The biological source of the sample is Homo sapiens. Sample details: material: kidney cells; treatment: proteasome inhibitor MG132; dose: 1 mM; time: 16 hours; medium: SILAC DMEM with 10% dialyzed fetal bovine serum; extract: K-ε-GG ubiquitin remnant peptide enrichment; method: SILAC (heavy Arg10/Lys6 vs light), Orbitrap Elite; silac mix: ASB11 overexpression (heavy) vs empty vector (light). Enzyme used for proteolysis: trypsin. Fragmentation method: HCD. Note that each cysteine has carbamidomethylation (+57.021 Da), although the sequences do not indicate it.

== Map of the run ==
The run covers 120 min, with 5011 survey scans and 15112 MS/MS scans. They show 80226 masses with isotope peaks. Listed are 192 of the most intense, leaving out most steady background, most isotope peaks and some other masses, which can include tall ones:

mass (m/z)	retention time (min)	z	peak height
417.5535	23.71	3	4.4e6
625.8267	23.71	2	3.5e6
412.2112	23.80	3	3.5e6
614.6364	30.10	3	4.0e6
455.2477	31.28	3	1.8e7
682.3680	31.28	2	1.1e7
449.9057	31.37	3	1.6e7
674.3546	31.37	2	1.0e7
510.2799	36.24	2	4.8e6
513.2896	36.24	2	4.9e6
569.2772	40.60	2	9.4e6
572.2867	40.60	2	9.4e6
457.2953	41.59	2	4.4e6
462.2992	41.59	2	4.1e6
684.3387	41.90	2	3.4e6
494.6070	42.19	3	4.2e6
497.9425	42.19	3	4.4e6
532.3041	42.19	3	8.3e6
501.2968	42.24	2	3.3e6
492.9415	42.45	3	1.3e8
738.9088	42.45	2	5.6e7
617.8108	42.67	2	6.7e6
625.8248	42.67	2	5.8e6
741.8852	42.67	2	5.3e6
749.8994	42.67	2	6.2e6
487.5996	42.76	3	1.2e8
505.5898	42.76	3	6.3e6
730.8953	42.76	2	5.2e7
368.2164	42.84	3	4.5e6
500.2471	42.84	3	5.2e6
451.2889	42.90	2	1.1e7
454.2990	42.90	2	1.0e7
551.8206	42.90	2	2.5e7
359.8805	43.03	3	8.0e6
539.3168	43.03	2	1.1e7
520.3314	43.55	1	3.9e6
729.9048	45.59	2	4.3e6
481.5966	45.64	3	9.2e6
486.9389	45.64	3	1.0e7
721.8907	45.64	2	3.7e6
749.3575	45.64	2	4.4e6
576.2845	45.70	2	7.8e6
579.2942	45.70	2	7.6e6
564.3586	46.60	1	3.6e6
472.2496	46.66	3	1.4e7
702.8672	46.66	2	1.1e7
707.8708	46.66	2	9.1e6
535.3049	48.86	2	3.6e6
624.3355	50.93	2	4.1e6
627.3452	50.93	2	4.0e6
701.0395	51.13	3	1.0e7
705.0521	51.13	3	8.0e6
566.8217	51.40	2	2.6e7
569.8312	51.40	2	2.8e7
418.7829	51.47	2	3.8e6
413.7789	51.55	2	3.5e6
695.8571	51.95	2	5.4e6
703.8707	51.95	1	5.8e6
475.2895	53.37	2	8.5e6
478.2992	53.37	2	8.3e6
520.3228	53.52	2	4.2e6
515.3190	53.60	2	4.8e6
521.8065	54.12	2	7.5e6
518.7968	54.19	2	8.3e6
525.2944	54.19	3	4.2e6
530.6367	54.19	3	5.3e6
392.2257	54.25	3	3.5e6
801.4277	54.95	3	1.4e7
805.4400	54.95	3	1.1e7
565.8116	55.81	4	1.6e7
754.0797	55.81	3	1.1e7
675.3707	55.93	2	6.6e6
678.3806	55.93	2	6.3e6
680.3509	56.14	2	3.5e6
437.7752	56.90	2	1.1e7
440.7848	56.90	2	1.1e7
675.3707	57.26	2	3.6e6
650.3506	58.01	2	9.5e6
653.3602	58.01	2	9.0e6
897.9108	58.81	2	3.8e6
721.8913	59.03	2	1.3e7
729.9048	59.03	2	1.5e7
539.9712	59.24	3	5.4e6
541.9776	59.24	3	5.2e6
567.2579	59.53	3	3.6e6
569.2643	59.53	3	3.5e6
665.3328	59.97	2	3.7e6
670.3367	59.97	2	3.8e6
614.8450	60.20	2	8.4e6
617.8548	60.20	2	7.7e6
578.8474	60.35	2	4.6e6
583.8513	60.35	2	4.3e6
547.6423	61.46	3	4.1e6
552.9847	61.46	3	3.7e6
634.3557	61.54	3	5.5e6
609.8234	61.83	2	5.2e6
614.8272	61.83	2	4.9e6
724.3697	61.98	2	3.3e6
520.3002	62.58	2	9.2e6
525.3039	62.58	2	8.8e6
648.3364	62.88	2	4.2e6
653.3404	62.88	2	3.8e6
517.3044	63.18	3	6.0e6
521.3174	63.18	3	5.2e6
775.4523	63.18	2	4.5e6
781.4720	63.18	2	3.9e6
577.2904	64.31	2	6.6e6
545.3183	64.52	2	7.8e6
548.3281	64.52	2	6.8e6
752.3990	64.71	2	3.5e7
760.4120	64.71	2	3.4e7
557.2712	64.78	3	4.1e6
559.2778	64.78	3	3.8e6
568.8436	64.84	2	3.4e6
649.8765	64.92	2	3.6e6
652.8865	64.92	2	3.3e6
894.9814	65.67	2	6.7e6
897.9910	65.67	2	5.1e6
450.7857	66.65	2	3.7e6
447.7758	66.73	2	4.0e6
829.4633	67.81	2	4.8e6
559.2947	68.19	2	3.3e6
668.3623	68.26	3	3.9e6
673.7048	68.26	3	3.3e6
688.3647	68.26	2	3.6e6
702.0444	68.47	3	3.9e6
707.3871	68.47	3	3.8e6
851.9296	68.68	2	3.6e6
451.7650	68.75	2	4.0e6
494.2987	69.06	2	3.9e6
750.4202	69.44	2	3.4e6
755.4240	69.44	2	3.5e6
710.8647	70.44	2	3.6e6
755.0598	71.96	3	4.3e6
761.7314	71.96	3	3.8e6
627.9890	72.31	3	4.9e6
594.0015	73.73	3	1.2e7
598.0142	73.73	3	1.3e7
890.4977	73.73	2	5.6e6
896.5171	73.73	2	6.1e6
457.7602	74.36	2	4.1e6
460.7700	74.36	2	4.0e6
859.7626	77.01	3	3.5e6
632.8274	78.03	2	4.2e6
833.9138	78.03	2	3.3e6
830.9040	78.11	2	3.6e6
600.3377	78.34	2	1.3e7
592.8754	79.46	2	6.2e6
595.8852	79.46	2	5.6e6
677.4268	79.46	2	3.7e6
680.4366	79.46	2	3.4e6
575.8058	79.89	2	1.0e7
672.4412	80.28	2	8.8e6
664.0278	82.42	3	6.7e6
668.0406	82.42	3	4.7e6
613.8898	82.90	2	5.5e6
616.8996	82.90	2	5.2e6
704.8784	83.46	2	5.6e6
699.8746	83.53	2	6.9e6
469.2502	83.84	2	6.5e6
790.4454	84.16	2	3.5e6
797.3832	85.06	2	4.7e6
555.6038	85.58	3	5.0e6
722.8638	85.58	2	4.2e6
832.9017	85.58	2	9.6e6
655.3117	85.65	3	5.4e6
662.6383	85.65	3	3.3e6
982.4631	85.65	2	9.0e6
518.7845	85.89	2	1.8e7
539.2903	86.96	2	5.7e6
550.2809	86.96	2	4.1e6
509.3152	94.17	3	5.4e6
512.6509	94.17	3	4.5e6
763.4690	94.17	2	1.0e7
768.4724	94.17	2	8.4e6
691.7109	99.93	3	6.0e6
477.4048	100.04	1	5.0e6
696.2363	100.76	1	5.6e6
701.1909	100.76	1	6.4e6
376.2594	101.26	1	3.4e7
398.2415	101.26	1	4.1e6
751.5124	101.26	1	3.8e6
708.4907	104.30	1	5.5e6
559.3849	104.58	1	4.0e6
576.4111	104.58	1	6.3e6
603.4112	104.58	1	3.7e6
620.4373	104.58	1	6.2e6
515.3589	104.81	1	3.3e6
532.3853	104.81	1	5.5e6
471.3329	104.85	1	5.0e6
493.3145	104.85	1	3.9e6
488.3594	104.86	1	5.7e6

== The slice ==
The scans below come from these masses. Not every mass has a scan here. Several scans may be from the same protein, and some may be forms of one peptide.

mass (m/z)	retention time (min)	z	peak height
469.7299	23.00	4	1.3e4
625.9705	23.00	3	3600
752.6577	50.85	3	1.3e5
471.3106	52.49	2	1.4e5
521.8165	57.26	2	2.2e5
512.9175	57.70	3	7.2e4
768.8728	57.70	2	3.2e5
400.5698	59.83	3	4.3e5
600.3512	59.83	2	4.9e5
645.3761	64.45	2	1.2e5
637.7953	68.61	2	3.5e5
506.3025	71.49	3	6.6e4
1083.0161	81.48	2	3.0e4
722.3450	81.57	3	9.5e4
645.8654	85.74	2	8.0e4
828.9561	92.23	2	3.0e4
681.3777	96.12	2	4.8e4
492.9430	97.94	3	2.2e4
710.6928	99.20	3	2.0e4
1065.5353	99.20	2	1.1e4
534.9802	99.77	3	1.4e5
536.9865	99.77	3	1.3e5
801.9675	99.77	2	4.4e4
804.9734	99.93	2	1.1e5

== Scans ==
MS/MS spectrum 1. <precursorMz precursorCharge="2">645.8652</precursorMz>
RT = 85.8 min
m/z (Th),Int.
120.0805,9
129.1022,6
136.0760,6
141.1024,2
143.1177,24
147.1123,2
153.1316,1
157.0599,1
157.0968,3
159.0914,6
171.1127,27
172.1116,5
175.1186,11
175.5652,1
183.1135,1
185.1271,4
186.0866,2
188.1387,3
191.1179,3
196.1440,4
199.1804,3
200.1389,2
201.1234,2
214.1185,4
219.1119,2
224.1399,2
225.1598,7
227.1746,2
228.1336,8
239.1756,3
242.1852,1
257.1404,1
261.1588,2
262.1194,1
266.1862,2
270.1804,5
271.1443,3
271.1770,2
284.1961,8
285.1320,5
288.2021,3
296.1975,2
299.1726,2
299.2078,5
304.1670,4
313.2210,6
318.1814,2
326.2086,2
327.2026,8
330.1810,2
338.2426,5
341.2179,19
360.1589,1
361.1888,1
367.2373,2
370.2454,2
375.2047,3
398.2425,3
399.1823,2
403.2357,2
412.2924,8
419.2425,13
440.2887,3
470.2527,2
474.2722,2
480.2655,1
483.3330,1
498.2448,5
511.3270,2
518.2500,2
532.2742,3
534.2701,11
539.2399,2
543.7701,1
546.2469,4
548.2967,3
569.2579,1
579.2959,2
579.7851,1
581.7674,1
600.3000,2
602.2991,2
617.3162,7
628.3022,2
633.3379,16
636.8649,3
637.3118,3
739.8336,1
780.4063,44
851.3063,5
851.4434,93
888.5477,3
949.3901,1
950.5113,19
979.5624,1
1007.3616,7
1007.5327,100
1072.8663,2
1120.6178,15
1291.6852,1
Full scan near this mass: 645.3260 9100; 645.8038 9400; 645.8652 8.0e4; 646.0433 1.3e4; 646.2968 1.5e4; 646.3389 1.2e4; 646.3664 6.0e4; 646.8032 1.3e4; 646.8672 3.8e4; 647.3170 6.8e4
Candidate peptides:
#1 GLIGVAFVDMLR [firm]
From: ATP-citrate synthase (ACLY, P53396)
Assignments:
mz,ion
120.08,imm F
129.10,internal GV-CO
143.12,a2
157.10,internal GV
171.11,b2
175.12,y1
191.12,internal AF-CO
199.18,internal LI-CO
219.11,internal AF
227.17,internal LI
228.13,internal GVA
266.19,b3-H2O
270.18,internal IGV
271.18,y2-NH3
284.20,b3
288.20,y2
313.22,a4
318.18,internal VAF
341.22,b4
360.16,internal DML
375.20,internal GVAF
412.29,a5
419.24,y3
440.29,b5
483.33,a6
511.33,b6
534.27,y4
633.34,y5
636.86,precursor-H2O++
780.41,y6
851.44,y7
950.51,y8
1007.53,y9
1120.62,y10

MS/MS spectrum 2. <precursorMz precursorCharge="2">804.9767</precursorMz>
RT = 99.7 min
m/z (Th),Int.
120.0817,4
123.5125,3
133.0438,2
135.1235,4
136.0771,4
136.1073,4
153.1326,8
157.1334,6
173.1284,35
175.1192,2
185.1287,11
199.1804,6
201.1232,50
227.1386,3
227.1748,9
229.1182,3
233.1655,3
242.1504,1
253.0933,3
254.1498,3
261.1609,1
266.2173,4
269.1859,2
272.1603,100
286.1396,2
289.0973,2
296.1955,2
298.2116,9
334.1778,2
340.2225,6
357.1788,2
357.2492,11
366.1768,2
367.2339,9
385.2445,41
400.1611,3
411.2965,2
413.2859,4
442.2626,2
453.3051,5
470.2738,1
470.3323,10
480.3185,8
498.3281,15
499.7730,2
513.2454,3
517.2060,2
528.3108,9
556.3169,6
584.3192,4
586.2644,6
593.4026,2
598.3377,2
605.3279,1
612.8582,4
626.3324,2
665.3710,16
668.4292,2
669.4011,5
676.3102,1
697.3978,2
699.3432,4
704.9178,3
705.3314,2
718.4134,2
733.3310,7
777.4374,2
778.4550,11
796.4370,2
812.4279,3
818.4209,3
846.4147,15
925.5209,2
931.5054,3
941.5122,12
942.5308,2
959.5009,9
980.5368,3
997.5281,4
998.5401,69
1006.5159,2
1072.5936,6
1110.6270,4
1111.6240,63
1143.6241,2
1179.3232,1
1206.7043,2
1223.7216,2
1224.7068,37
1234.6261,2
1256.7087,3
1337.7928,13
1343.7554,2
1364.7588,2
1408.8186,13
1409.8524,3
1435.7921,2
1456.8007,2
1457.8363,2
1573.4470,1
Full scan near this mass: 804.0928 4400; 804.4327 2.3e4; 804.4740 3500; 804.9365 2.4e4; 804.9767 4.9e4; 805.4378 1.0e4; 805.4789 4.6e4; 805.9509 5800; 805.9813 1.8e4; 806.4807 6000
Candidate peptides:
#1 SLALLLGYLHDFLK[Label:13C(6)] [firm]
From: Mortality factor 4-like protein 2 (MORF4L2, Q15014)
Assignments:
mz,ion
120.08,imm F
135.12,y1-H2O
136.08,imm Y
136.11,y1-NH3
153.13,y1
157.13,internal LA-CO
173.13,a2
185.13,internal LA
199.18,internal LL-CO
201.12,b2
227.17,internal LL
233.17,internal FL-CO
253.09,internal HD
254.15,b3-H2O
261.16,internal FL
266.22,y2
272.16,b3
298.21,internal LAL
334.18,internal LGY
357.25,a4
366.18,internal LHD
367.23,b4-H2O
385.24,b4
400.16,internal HDF
411.30,internal LALL
413.29,y3
470.33,a5
480.32,b5-H2O
498.33,b5
499.77,y8++
513.25,internal LHDF
528.31,y4
556.32,y9++
593.40,b6-H2O
612.86,y10++
665.37,y5
668.43,b7
669.40,y11++
704.92,y12++
778.46,y6
941.51,y7
942.53,y7 iso1
980.54,y8-H2O
998.54,y8
1111.62,y9
1206.70,y10-H2O
1224.71,y10
1337.79,y11
1408.82,y12

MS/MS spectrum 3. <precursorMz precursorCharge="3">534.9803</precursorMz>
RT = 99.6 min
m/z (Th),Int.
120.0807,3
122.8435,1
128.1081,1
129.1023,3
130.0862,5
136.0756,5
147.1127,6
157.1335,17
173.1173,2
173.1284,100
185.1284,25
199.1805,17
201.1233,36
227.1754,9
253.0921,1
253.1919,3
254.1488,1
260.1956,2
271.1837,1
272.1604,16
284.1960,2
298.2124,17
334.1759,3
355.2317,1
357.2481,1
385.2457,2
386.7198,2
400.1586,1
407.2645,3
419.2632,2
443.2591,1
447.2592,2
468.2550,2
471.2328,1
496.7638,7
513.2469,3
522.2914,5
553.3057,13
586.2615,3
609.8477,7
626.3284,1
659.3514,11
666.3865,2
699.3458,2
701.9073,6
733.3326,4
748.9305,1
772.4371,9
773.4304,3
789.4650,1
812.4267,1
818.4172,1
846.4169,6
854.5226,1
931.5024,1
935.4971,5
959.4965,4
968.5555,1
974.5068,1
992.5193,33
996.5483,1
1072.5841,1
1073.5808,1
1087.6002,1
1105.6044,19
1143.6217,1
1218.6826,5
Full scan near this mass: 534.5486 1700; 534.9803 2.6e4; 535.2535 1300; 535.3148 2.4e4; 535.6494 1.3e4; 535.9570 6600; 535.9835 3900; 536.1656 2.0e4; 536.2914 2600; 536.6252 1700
Compared with scan 2, this peptide measures about 6.02 Da lighter. Recurring here: scan 2's b2, b3 and b4. Shifted by that mass: that scan's y1 to 147.11, y2 to 260.20, y3 to 407.26, y4 to 522.29, y5 to 659.35.
Candidate peptides:
#1 SLALLLGYLHDFLK [firm]
From: Mortality factor 4-like protein 2 (MORF4L2, Q15014)
Assignments:
mz,ion
120.08,imm F
129.10,y1-H2O
130.09,y1-NH3
136.08,imm Y
147.11,y1
157.13,internal LA-CO
173.13,a2
185.13,internal LA
199.18,internal LL-CO
201.12,b2
227.18,internal LL
253.09,internal HD
254.15,b3-H2O
260.20,y2
272.16,b3
284.20,internal LLG
298.21,internal LAL
334.18,internal LGY
357.25,a4
385.25,b4
386.72,y6++
400.16,internal HDF
407.26,y3
447.26,internal LLGY
468.26,y7++
471.23,internal GYLH
496.76,y8++
513.25,internal LHDF
522.29,y4
553.31,y9++
609.85,y10++
659.35,y5
666.39,y11++
701.91,y12++
772.44,y6
773.43,y6 iso1
935.50,y7
974.51,y8-H2O
992.52,y8
1087.60,y9-H2O
1105.60,y9
1218.68,y10

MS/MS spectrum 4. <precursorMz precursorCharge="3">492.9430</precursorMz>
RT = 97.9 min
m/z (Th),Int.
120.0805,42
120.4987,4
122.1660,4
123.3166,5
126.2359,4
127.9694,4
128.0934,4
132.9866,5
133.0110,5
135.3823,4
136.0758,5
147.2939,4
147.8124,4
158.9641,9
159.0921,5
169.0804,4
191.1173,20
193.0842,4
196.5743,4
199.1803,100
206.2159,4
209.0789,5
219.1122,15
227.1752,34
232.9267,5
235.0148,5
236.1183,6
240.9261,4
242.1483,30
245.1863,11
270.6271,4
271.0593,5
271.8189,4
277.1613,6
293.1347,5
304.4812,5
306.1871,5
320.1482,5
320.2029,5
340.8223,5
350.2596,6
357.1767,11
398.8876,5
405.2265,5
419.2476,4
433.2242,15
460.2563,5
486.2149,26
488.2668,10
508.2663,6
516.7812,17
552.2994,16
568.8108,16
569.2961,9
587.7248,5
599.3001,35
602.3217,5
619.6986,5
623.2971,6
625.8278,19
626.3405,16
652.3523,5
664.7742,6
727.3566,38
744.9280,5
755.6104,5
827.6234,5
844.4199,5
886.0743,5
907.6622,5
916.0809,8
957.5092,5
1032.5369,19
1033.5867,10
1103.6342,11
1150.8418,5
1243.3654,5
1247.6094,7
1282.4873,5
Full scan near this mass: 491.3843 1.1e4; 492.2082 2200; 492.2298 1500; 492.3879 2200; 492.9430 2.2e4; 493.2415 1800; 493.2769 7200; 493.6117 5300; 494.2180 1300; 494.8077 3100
Candidate peptides: none found

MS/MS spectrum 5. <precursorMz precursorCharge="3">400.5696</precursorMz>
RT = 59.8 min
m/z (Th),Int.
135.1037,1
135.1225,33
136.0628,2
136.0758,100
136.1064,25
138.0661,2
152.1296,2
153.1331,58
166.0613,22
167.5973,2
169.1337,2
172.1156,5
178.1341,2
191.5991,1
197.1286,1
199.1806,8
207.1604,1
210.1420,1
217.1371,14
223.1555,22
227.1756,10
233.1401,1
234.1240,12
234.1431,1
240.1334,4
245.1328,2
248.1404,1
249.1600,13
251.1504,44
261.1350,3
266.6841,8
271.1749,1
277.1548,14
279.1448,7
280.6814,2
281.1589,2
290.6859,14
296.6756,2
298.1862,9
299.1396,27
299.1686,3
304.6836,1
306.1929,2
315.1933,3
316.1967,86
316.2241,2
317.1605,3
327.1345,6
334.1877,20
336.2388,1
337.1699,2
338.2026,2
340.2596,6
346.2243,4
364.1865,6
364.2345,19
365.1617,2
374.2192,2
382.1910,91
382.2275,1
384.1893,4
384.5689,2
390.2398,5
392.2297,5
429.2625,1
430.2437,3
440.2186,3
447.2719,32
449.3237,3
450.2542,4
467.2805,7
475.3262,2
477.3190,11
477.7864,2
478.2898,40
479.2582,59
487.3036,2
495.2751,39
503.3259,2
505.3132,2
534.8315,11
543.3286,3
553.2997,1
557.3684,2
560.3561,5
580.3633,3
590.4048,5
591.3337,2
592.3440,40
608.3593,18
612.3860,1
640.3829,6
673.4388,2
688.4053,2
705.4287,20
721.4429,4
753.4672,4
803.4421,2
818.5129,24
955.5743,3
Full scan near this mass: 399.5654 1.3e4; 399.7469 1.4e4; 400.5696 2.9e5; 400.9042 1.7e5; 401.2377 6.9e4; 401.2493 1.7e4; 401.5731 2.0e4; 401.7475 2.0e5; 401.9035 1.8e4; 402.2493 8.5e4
Candidate peptides:
#1 MIHILLYYK[Label:13C(6)] [firm]
From: 26S proteasome non-ATPase regulatory subunit 10 (PSMD10, O75832)
Assignments:
mz,ion
135.12,y1-H2O
136.08,imm Y
136.11,y1-NH3
153.13,y1
191.60,b3++
199.18,internal IL-CO
217.14,a2
223.16,internal IH-CO
227.18,internal IL
240.13,y3++
245.13,b2
248.14,b4++
249.16,internal LY-CO
251.15,internal IH
277.15,internal LY
296.68,y4++
298.19,y2-H2O
299.14,internal YY-CO
299.17,y2-NH3
304.68,b5++
316.20,y2
327.13,internal YY
340.26,internal ILL
364.23,internal IHI
382.19,b3
390.24,internal LLY
440.22,internal LYY
467.28,a4
477.32,internal IHIL
478.29,y7++
479.26,y3
495.28,b4
503.33,internal ILLY
534.83,y8++
553.30,internal LLYY
580.36,a5
592.34,y4
608.36,b5
688.41,y5-NH3
705.43,y5
721.44,b6
818.51,y6
955.57,y7

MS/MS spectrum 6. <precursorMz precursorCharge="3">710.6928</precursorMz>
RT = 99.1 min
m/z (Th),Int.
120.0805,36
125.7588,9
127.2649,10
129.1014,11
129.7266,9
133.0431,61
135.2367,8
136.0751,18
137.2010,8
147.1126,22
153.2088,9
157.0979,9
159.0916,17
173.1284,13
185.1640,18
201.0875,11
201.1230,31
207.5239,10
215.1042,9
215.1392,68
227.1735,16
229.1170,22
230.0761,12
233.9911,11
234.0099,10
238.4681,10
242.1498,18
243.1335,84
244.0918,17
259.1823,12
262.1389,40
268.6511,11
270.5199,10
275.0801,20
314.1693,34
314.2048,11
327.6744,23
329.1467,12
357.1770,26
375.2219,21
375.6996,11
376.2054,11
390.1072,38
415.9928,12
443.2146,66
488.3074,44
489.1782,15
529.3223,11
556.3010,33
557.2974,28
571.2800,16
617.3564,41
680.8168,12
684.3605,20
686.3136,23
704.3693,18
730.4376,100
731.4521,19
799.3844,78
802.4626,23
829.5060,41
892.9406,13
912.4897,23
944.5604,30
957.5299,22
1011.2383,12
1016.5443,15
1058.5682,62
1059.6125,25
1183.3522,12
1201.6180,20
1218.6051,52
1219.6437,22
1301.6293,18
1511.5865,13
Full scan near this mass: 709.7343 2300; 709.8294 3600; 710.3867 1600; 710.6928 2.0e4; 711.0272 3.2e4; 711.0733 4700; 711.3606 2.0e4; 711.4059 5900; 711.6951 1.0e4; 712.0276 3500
Candidate peptides:
#1 IEAELQDICNDVLELLDK [firm]
From: 14-3-3 protein beta/alpha (YWHAB, P31946)
Assignments:
mz,ion
129.10,y1-H2O
133.04,imm C(cam)
147.11,y1
201.09,internal EA
201.12,internal DI-CO
215.10,internal DV
215.14,a2
227.17,internal LL
229.12,internal DI
230.08,internal ND
242.15,internal LQ
243.13,b2
244.09,internal QD
262.14,y2
275.08,internal CN
314.17,b3
329.15,internal NDV
357.18,internal LQD
375.22,y3
390.11,internal CND
443.21,b4
488.31,y4
489.18,internal CNDV
556.30,b5
617.36,y5
684.36,b6
730.44,y6
731.45,y6 iso1
799.38,b7
829.51,y7
912.49,b8
1058.57,y9
1218.61,y10

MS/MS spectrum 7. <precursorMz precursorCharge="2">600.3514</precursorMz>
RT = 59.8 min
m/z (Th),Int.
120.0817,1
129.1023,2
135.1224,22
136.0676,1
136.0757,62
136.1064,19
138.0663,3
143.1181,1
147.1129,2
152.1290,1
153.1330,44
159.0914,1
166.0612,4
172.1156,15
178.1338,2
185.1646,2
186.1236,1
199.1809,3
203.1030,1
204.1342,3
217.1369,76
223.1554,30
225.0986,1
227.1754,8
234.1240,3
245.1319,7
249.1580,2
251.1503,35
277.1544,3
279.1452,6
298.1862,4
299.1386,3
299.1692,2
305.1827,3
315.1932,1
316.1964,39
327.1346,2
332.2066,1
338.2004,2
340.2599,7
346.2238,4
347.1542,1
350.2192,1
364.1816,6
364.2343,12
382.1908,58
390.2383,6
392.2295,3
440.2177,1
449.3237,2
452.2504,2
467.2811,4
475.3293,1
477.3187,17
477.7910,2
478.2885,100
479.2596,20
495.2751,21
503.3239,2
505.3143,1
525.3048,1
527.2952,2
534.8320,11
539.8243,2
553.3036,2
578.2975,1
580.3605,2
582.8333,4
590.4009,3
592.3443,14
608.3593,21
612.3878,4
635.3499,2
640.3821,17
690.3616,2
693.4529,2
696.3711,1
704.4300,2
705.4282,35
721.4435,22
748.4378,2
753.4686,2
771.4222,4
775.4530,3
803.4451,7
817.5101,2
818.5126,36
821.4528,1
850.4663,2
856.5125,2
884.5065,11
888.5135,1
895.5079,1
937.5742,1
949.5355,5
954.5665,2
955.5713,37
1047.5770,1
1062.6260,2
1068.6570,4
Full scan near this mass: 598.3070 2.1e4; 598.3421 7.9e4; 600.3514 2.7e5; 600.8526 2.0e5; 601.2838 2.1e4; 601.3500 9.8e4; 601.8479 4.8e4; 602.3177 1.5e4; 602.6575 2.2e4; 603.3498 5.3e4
Same neutral mass as scan 5, at another charge and at about the same time. Recurring here: that scan's y2, y3, y4, y5, y6, y7, y7++ and y8++.
Candidate peptides:
#1 MIHILLYYK[Label:13C(6)] [firm]
From: 26S proteasome non-ATPase regulatory subunit 10 (PSMD10, O75832)
Assignments:
mz,ion
135.12,y1-H2O
136.08,imm Y
136.11,y1-NH3
153.13,y1
199.18,internal IL-CO
217.14,a2
223.16,internal IH-CO
227.18,internal IL
245.13,b2
249.16,internal LY-CO
251.15,internal IH
277.15,internal LY
298.19,y2-H2O
299.14,internal YY-CO
299.17,y2-NH3
316.20,y2
327.13,internal YY
340.26,internal ILL
364.18,b3-H2O
364.23,internal IHI
382.19,b3
390.24,internal LLY
440.22,internal LYY
467.28,a4
477.32,internal IHIL
478.29,y7++
479.26,y3
495.28,b4
503.32,internal ILLY
534.83,y8++
553.30,internal LLYY
580.36,a5
592.34,y4
608.36,b5
693.45,a6
705.43,y5
721.44,b6
818.51,y6
856.51,a7
884.51,b7
955.57,y7
1047.58,b8
1068.66,y8

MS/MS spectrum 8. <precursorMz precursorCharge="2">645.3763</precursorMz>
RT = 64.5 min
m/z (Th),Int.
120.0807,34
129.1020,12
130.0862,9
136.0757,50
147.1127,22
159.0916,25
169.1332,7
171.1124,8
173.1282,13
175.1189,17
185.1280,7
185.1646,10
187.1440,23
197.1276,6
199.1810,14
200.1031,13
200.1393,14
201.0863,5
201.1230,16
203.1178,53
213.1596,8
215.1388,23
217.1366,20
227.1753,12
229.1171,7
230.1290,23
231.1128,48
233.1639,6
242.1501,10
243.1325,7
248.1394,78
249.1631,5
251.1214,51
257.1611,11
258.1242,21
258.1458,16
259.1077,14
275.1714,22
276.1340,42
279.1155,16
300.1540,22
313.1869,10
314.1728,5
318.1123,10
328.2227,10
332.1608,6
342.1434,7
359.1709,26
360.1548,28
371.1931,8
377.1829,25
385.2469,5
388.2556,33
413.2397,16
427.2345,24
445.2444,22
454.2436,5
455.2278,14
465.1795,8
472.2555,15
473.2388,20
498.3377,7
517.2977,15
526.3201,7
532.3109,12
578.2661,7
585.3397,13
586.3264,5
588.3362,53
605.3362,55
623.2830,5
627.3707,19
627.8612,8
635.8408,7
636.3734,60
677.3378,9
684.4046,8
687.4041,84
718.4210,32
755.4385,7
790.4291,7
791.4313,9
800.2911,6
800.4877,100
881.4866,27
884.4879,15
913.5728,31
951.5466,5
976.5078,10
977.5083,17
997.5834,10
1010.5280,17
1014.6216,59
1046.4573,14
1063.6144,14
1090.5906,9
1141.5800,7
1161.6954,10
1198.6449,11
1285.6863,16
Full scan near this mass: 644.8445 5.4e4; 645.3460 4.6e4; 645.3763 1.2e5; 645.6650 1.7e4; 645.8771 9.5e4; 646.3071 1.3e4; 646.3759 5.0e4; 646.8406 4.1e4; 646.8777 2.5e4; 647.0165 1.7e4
Candidate peptides:
#1 QFTIIVAELQK [firm]
From: Nuclear pore complex protein Nup155 (NUP155, O75694)
Assignments:
mz,ion
120.08,imm F
129.10,y1-H2O
130.09,y1-NH3
147.11,y1
171.11,internal VA
185.16,internal IV-CO
187.14,internal TI-CO
197.13,internal TI-H2O
199.18,internal II-CO
201.09,internal AE
213.16,internal IV
215.14,internal TI
227.18,internal II
242.15,internal LQ
243.13,internal EL
248.14,a2
257.16,y2-H2O
258.12,b2-H2O
258.15,y2-NH3
259.11,b2-NH3
275.17,y2
276.13,b2
300.15,internal VAE
314.17,internal AEL
328.22,internal TII
359.17,b3-H2O
360.15,b3-NH3
371.19,internal ELQ
377.18,b3
388.26,y3
413.24,internal IVAE
472.26,b4-H2O
473.24,b4-NH3
517.30,y4
585.34,b5-H2O
586.33,b5-NH3
588.34,y5
636.37,precursor-H2O++
684.40,b6-H2O
687.40,y6
755.44,b7-H2O
800.49,y7
884.49,b8-H2O
913.57,y8
1014.62,y9
1161.70,y10

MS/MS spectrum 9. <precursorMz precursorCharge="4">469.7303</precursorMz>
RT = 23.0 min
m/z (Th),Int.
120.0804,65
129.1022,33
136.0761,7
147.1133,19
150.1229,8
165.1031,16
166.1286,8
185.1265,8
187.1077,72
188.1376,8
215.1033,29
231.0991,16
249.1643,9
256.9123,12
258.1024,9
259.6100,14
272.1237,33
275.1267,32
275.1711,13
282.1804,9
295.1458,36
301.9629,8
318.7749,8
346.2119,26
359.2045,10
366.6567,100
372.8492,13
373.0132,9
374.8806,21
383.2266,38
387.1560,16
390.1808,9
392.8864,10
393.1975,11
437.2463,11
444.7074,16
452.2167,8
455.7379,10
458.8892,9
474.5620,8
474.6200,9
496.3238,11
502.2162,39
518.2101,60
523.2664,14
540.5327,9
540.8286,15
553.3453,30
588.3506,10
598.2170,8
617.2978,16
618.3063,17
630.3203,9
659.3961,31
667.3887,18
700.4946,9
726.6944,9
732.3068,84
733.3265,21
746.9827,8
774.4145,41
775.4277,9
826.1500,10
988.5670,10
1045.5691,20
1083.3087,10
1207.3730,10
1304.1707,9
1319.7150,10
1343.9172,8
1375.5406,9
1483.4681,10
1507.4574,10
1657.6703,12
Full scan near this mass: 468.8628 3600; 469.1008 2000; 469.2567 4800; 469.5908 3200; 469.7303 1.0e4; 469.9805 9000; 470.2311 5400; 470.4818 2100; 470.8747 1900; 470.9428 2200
Candidate peptides:
#1 HHEGGVDVGDVDAK[GG]AQK [firm]
From: ATP-citrate synthase (ACLY, P53396)
Assignments:
mz,ion
129.10,y1-H2O
147.11,y1
231.10,b4++
259.61,b5++
272.12,internal GVD
275.13,b2
275.17,y2
346.21,y3
366.66,b7++
387.16,internal DVGD
437.25,y7++
444.71,b9++
502.22,b10++
518.21,b5
523.27,y9++
588.35,y4
630.32,y11++
659.40,y5
732.31,b7
774.41,y6
775.43,y6 iso1

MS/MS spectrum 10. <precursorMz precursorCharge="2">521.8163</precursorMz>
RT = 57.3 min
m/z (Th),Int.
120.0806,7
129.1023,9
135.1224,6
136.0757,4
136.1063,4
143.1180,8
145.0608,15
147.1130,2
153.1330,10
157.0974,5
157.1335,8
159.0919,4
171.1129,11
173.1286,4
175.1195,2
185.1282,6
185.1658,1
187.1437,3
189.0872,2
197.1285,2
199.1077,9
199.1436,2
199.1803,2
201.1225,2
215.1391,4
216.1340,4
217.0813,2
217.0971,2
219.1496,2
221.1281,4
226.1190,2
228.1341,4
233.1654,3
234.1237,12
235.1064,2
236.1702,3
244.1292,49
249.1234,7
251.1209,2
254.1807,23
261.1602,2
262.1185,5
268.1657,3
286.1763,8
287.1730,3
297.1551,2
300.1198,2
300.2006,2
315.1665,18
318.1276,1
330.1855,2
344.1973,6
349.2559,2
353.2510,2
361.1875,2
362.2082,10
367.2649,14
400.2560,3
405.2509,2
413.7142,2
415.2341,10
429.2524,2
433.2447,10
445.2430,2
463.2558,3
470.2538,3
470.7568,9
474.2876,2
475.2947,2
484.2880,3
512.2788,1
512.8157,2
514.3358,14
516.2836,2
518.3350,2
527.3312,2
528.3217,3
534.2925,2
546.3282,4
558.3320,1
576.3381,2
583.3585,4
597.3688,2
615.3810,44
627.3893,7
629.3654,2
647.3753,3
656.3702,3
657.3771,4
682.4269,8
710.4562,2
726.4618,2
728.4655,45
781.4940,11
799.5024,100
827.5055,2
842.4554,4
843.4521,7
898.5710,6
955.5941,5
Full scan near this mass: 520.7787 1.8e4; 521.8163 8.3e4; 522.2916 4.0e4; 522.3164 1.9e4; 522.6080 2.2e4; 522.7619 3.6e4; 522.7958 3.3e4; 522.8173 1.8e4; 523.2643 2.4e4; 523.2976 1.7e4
Candidate peptides:
#1 SGVAITFLTK[Label:13C(6)] [firm]
From: Probable ATP-dependent RNA helicase DDX23 (DDX23, Q9BUQ8)
Assignments:
mz,ion
120.08,imm F
129.10,internal GV-CO
135.12,y1-H2O
136.11,y1-NH3
143.12,internal VA-CO
145.06,b2
153.13,y1
157.10,internal GV
157.13,internal AI-CO
171.11,internal VA
185.13,internal AI
187.14,internal IT-CO
197.13,internal IT-H2O
215.14,internal IT
216.13,a3
221.13,internal TF-CO
226.12,b3-H2O
228.13,internal GVA
233.17,internal FL-CO
236.17,y2-H2O
244.13,b3
249.12,internal TF
254.18,y2
261.16,internal FL
268.17,internal AIT-H2O
286.18,internal AIT
287.17,a4
297.16,b4-H2O
315.17,b4
344.20,internal ITF-H2O
349.26,y3-H2O
362.21,internal ITF
367.26,y3
400.26,y7++
433.24,internal AITF
463.26,internal TFLT
475.29,internal ITFL
512.82,precursor-H2O++
514.34,y4
597.37,y5-H2O
615.38,y5
710.46,y6-H2O
728.47,y6
781.49,y7-H2O
799.50,y7
898.57,y8
955.59,y9

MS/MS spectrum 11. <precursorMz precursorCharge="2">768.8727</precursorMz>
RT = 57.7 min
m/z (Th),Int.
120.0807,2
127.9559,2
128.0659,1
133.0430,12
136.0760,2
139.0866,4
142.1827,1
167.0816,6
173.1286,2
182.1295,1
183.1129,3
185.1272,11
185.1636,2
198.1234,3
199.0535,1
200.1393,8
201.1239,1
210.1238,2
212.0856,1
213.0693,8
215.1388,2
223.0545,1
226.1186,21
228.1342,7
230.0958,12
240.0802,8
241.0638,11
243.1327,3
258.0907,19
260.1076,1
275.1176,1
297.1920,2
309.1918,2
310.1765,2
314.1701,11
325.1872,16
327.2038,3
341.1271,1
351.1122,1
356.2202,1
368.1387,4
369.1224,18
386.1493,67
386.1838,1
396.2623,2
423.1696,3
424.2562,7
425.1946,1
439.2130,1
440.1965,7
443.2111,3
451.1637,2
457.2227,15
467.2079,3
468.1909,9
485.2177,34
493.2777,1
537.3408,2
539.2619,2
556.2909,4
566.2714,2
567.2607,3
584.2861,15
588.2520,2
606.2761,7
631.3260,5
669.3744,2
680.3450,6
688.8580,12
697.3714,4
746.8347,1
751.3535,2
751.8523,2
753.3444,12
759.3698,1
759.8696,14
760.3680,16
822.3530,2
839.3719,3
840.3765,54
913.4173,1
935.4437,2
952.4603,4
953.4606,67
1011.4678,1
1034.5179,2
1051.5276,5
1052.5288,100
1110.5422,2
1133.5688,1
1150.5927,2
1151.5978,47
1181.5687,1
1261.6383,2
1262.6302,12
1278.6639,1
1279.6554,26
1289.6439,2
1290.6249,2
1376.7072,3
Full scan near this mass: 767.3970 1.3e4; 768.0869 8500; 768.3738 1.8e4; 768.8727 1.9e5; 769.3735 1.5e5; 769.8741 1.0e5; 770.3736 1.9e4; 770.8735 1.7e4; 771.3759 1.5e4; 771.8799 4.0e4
Candidate peptides:
#1 CPQVVISFYEER[Label:13C(6)15N(4)] [firm]
From: Chromobox protein homolog 1 (CBX1, P83916)
Assignments:
mz,ion
120.08,imm F
133.04,a1
136.08,imm Y
173.13,internal IS-CO
183.11,internal IS-H2O
185.13,y1
198.12,internal PQ-CO
200.14,internal QV-CO
201.12,internal IS
226.12,internal PQ
228.13,internal QV
230.10,a2
240.08,b2-H2O
258.09,b2
314.17,y2
325.19,internal PQV
327.20,internal QVV
368.14,b3-H2O
369.12,b3-NH3
386.15,b3
424.26,internal PQVV
443.21,y3
457.22,a4
467.21,b4-H2O
468.19,b4-NH3
485.22,b4
537.34,internal PQVVI
556.29,a5
566.27,b5-H2O
567.26,b5-NH3
584.29,b5
606.28,y4
631.33,y10-H2O++
669.37,a6
680.35,b6-NH3
688.86,y11++
697.37,b6
753.34,y5
759.87,precursor-H2O++
760.37,precursor-H2O++ iso1
840.38,y6
935.44,y7-H2O
953.46,y7
1034.52,y8-H2O
1052.53,y8
1151.60,y9
1261.64,y10-H2O
1262.63,y10-NH3
1279.66,y10
1376.71,y11

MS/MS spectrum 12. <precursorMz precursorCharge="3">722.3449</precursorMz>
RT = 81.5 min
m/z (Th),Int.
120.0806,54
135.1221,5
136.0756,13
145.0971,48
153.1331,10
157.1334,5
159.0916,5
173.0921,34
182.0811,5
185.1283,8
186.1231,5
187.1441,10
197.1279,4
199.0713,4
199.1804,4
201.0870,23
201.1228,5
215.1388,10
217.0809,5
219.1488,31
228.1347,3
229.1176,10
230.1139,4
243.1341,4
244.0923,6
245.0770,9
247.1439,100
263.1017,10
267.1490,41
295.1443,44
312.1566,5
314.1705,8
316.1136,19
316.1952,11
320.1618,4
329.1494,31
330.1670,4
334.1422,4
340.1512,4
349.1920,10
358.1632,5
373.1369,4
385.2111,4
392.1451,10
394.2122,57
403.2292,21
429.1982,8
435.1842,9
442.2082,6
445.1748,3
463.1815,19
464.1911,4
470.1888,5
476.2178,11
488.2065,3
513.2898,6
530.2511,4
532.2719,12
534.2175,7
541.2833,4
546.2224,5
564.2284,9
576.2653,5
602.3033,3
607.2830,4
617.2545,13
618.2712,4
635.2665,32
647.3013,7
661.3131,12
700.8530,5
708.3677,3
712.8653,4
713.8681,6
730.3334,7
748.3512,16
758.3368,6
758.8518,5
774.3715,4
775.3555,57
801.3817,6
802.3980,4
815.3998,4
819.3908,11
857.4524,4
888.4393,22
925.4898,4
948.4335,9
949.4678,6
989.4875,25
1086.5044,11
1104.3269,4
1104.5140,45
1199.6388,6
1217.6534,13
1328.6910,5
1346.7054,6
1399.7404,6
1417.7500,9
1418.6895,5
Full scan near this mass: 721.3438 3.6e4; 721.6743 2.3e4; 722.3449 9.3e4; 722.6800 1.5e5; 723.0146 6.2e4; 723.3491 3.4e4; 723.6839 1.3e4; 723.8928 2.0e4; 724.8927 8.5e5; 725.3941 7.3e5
Candidate peptides:
#1 TAFDEAIAELDTLNEESYK[Label:13C(6)] [firm]
From: 14-3-3 protein beta/alpha (YWHAB, P31946)
Assignments:
mz,ion
120.08,imm F
135.12,y1-H2O
136.08,imm Y
145.10,a2
153.13,y1
157.13,internal AI-CO
173.09,b2
185.13,internal AI
187.14,internal TL-CO
197.13,internal TL-H2O
199.07,internal DT-H2O
201.09,internal EA
201.12,internal LD-CO
215.14,internal TL
217.08,internal DT
228.13,internal LN
229.12,internal LD
243.13,internal EL
244.09,internal NE
245.08,internal DE
263.10,internal FD
312.16,internal LDT-H2O
314.17,internal EAI
316.11,internal DEA
316.20,y2
320.16,b3
330.17,internal LDT
334.14,internal AFD
340.15,internal ELD-H2O
358.16,internal ELD
373.14,internal NEE
385.21,y3-H2O
392.15,internal FDE
403.23,y3
429.20,internal DEAI
435.18,b4
463.18,internal AFDE
464.19,internal AFDE iso1
532.27,y4
546.22,b5-H2O
564.23,b5
617.25,b6-H2O
635.27,b6
661.31,y5
730.33,b7-H2O
748.35,b7
758.34,y6-NH3
775.36,y6
819.39,b8
888.44,y7
948.43,b9
989.49,y8
1086.50,y9-H2O
1104.51,y9

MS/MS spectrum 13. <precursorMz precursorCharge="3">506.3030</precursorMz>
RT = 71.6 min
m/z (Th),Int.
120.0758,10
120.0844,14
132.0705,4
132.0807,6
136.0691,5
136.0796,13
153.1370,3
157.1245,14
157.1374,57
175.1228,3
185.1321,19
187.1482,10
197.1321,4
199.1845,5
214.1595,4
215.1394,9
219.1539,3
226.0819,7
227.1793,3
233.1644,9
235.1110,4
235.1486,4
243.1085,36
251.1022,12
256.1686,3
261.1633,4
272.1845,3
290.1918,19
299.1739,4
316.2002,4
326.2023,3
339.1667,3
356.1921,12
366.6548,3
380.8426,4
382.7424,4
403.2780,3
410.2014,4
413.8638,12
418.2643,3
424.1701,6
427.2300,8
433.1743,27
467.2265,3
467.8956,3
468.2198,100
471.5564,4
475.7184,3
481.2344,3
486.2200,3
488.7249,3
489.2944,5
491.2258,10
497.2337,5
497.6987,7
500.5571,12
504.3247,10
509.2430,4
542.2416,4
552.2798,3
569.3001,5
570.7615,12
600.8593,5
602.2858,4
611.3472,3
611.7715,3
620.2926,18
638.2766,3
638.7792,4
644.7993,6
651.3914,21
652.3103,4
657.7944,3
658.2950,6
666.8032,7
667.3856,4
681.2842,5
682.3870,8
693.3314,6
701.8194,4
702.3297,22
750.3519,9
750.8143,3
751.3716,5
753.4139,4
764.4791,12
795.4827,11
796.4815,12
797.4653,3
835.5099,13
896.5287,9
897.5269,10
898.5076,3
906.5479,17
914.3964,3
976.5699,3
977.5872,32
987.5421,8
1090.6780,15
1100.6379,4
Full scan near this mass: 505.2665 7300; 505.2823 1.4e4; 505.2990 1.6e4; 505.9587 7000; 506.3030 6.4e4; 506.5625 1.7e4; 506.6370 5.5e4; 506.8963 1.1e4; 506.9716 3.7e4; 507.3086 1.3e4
Candidate peptides:
#1 AINQIAAALFTIHK[Label:13C(6)] [firm]
From: Nck-associated protein 1 (NCKAP1, Q9Y2A7)
Assignments:
mz,ion
153.14,y1
157.14,a2
185.13,b2
256.17,internal IAA
272.18,y2-H2O
290.19,y2
299.17,b3
326.20,y5++
356.19,internal INQ
382.74,y6++
403.28,y3
410.20,b4-NH3
418.26,y7++
427.23,b4
489.29,y9++
504.32,y4
600.86,y11-H2O++
611.35,b6
651.39,y5
682.39,b7
753.41,b8
764.48,y6
835.51,y7
906.55,y8
977.59,y9
1090.68,y10

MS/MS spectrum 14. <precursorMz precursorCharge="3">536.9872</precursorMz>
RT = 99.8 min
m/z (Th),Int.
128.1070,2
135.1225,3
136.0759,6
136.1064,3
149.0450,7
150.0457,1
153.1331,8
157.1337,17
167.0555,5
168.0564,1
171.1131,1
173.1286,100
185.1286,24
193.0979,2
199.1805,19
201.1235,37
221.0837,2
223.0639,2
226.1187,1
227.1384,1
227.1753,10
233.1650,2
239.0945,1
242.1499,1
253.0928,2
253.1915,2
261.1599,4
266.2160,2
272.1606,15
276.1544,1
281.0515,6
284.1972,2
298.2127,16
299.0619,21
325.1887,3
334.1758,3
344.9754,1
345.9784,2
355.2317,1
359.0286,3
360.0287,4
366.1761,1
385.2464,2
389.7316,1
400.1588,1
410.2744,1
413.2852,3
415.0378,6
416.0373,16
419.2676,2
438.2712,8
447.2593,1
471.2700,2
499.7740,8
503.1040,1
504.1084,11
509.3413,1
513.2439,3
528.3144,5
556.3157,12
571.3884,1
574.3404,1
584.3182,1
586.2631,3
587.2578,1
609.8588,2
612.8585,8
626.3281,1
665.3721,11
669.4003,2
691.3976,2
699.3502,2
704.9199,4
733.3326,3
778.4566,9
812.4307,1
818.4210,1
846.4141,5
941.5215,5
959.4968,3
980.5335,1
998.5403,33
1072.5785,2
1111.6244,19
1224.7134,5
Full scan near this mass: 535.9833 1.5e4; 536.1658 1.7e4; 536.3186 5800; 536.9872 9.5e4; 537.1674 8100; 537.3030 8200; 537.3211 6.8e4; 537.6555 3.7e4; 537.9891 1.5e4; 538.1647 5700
The same neutral mass as scan 2, at another charge and at about the same time. Recurring here: that scan's y8, y8++, y9, y9++, y10, y10++, y11++ and y12++.
Candidate peptides:
#1 SLALLLGYLHDFLK[Label:13C(6)] [firm]
From: Mortality factor 4-like protein 2 (MORF4L2, Q15014)
Assignments:
mz,ion
135.12,y1-H2O
136.08,imm Y
136.11,y1-NH3
153.13,y1
157.13,internal LA-CO
171.11,internal LG
173.13,a2
185.13,internal LA
199.18,internal LL-CO
201.12,b2
227.18,internal LL
233.17,internal FL-CO
253.09,internal HD
261.16,internal FL
266.22,y2
272.16,b3
284.20,internal LLG
298.21,internal LAL
334.18,internal LGY
366.18,internal LHD
385.25,b4
389.73,y6++
400.16,internal HDF
413.29,y3
447.26,internal LLGY
499.77,y8++
513.24,internal LHDF
528.31,y4
556.32,y9++
612.86,y10++
665.37,y5
669.40,y11++
704.92,y12++
778.46,y6
941.52,y7
980.53,y8-H2O
998.54,y8
1111.62,y9
1224.71,y10

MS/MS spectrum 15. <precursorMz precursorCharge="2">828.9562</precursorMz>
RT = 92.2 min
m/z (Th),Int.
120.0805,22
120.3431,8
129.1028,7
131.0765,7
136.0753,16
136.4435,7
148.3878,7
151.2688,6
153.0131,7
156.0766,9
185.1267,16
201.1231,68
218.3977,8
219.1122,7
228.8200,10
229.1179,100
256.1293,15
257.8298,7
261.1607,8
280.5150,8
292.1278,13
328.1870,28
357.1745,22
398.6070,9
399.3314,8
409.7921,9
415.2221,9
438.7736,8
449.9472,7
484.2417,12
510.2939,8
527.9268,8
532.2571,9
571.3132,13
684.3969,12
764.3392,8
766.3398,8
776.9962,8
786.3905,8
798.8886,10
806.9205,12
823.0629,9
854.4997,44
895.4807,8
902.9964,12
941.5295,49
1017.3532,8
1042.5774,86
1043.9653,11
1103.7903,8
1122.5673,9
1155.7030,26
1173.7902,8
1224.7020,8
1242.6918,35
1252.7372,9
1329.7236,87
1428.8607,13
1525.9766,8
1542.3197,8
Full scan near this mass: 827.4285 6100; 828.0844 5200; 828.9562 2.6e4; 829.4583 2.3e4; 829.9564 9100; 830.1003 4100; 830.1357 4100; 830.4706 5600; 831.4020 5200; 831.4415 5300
Candidate peptides:
#1 DLVSSLTSGLLTIGDR[Label:13C(6)15N(4)] [firm]
From: ATP-citrate synthase (ACLY, P53396)
Assignments:
mz,ion
185.13,y1
201.12,a2
229.12,b2
328.19,b3
357.17,y3
415.22,b4
484.24,b5-H2O
571.31,y5
684.40,y6
854.50,y8
941.53,y9
1042.58,y10
1224.70,y12-H2O
1242.69,y12
1329.72,y13

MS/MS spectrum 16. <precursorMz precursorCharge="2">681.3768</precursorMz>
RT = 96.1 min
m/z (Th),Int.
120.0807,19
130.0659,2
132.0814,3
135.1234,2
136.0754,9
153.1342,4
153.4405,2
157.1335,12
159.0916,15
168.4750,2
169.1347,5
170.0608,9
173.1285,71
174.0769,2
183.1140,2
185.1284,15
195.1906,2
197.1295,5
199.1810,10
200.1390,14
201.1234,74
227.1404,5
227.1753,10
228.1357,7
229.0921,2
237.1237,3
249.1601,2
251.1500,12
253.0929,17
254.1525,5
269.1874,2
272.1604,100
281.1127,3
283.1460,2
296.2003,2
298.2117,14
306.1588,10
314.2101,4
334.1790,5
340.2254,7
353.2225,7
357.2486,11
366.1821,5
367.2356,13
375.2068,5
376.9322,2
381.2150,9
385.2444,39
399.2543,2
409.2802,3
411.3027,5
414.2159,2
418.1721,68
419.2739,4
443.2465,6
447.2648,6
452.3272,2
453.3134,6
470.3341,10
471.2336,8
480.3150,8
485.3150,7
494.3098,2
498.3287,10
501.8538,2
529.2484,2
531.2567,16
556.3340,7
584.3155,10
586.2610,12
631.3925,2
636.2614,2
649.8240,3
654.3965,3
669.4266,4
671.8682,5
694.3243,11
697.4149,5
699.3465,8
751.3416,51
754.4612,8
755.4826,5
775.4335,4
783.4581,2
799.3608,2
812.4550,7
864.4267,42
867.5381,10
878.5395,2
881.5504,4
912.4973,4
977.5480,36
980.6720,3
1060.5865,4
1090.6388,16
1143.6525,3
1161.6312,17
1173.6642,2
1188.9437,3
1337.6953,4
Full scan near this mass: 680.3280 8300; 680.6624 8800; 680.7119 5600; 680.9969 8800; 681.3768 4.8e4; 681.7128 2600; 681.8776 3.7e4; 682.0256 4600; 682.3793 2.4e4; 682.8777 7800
Compared with scan 3, this peptide measures about 241.18 Da lighter. Recurring here: scan 3's b2, b3 and b4. Moved by the same mass: that scan's y4 to 281.11 (y2 here), y5 to 418.17 (y3 here), y6 to 531.26 (y4 here), y7 to 694.32 (y5 here), y8 to 751.34 (y6 here).
Candidate peptides:
#1 SLALLLGYLHDF [firm]
From: Mortality factor 4-like protein 2 (MORF4L2, Q15014)
Assignments:
mz,ion
120.08,imm F
136.08,imm Y
157.13,internal LA-CO
173.13,a2
183.11,b2-H2O
185.13,internal LA
199.18,internal LL-CO
201.12,b2
227.18,internal LL
251.15,internal LH
253.09,internal HD
254.15,b3-H2O
272.16,b3
281.11,y2
298.21,internal LAL
334.18,internal LGY
357.25,a4
366.18,internal LHD
367.24,b4-H2O
385.24,b4
411.30,internal LALL
414.22,internal YLH
418.17,y3
447.26,internal LLGY
470.33,a5
471.23,internal GYLH
480.32,b5-H2O
498.33,b5
529.25,internal YLHD
531.26,y4
694.32,y5
751.34,y6
864.43,y7
1161.63,y10

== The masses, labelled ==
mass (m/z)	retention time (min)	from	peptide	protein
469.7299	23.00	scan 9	HHEGGVDVGDVDAK[GG]AQK	ACLY
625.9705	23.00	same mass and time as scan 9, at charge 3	HHEGGVDVGDVDAK[GG]AQK	ACLY
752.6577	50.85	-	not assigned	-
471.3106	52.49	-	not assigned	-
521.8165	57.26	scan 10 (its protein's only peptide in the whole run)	SGVAITFLTK[Label:13C(6)]	DDX23 (rests on one peptide)
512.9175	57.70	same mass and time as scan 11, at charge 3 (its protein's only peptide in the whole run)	CPQVVISFYEER[Label:13C(6)15N(4)]	CBX1 (rests on one peptide)
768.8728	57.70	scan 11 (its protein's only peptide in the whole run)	CPQVVISFYEER[Label:13C(6)15N(4)]	CBX1 (rests on one peptide)
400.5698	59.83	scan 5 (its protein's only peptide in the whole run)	MIHILLYYK[Label:13C(6)]	PSMD10 (rests on one peptide)
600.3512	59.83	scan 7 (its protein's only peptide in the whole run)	MIHILLYYK[Label:13C(6)]	PSMD10 (rests on one peptide)
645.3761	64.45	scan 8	QFTIIVAELQK	NUP155
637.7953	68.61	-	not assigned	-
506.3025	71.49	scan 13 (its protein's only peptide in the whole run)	AINQIAAALFTIHK[Label:13C(6)]	NCKAP1 (rests on one peptide)
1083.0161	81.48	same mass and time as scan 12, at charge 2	TAFDEAIAELDTLNEESYK[Label:13C(6)]	YWHAB
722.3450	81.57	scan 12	TAFDEAIAELDTLNEESYK[Label:13C(6)]	YWHAB
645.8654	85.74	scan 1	GLIGVAFVDMLR	ACLY
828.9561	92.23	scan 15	DLVSSLTSGLLTIGDR[Label:13C(6)15N(4)]	ACLY
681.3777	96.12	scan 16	SLALLLGYLHDF	MORF4L2
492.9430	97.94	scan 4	not assigned	-
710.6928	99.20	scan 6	IEAELQDICNDVLELLDK	YWHAB
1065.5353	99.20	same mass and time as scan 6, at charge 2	IEAELQDICNDVLELLDK	YWHAB
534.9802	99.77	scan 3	SLALLLGYLHDFLK	MORF4L2
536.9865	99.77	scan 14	SLALLLGYLHDFLK[Label:13C(6)]	MORF4L2
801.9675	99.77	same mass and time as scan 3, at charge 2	SLALLLGYLHDFLK	MORF4L2
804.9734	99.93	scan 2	SLALLLGYLHDFLK[Label:13C(6)]	MORF4L2

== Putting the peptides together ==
- Scans 1, 9 and 15: 3 peptides of ATP-citrate synthase (ACLY, P53396). These scans cover residues 135-151, 919-934 and 1027-1038 of its 1101 residues.
- Scans 2, 3, 14 and 16: 2 peptides of Mortality factor 4-like protein 2 (MORF4L2, Q15014). These scans cover residues 248-261 of its 288 residues.
- Scans 6 and 12: 2 peptides of 14-3-3 protein beta/alpha (YWHAB, P31946). These scans cover residues 88-105 and 196-214 of its 246 residues.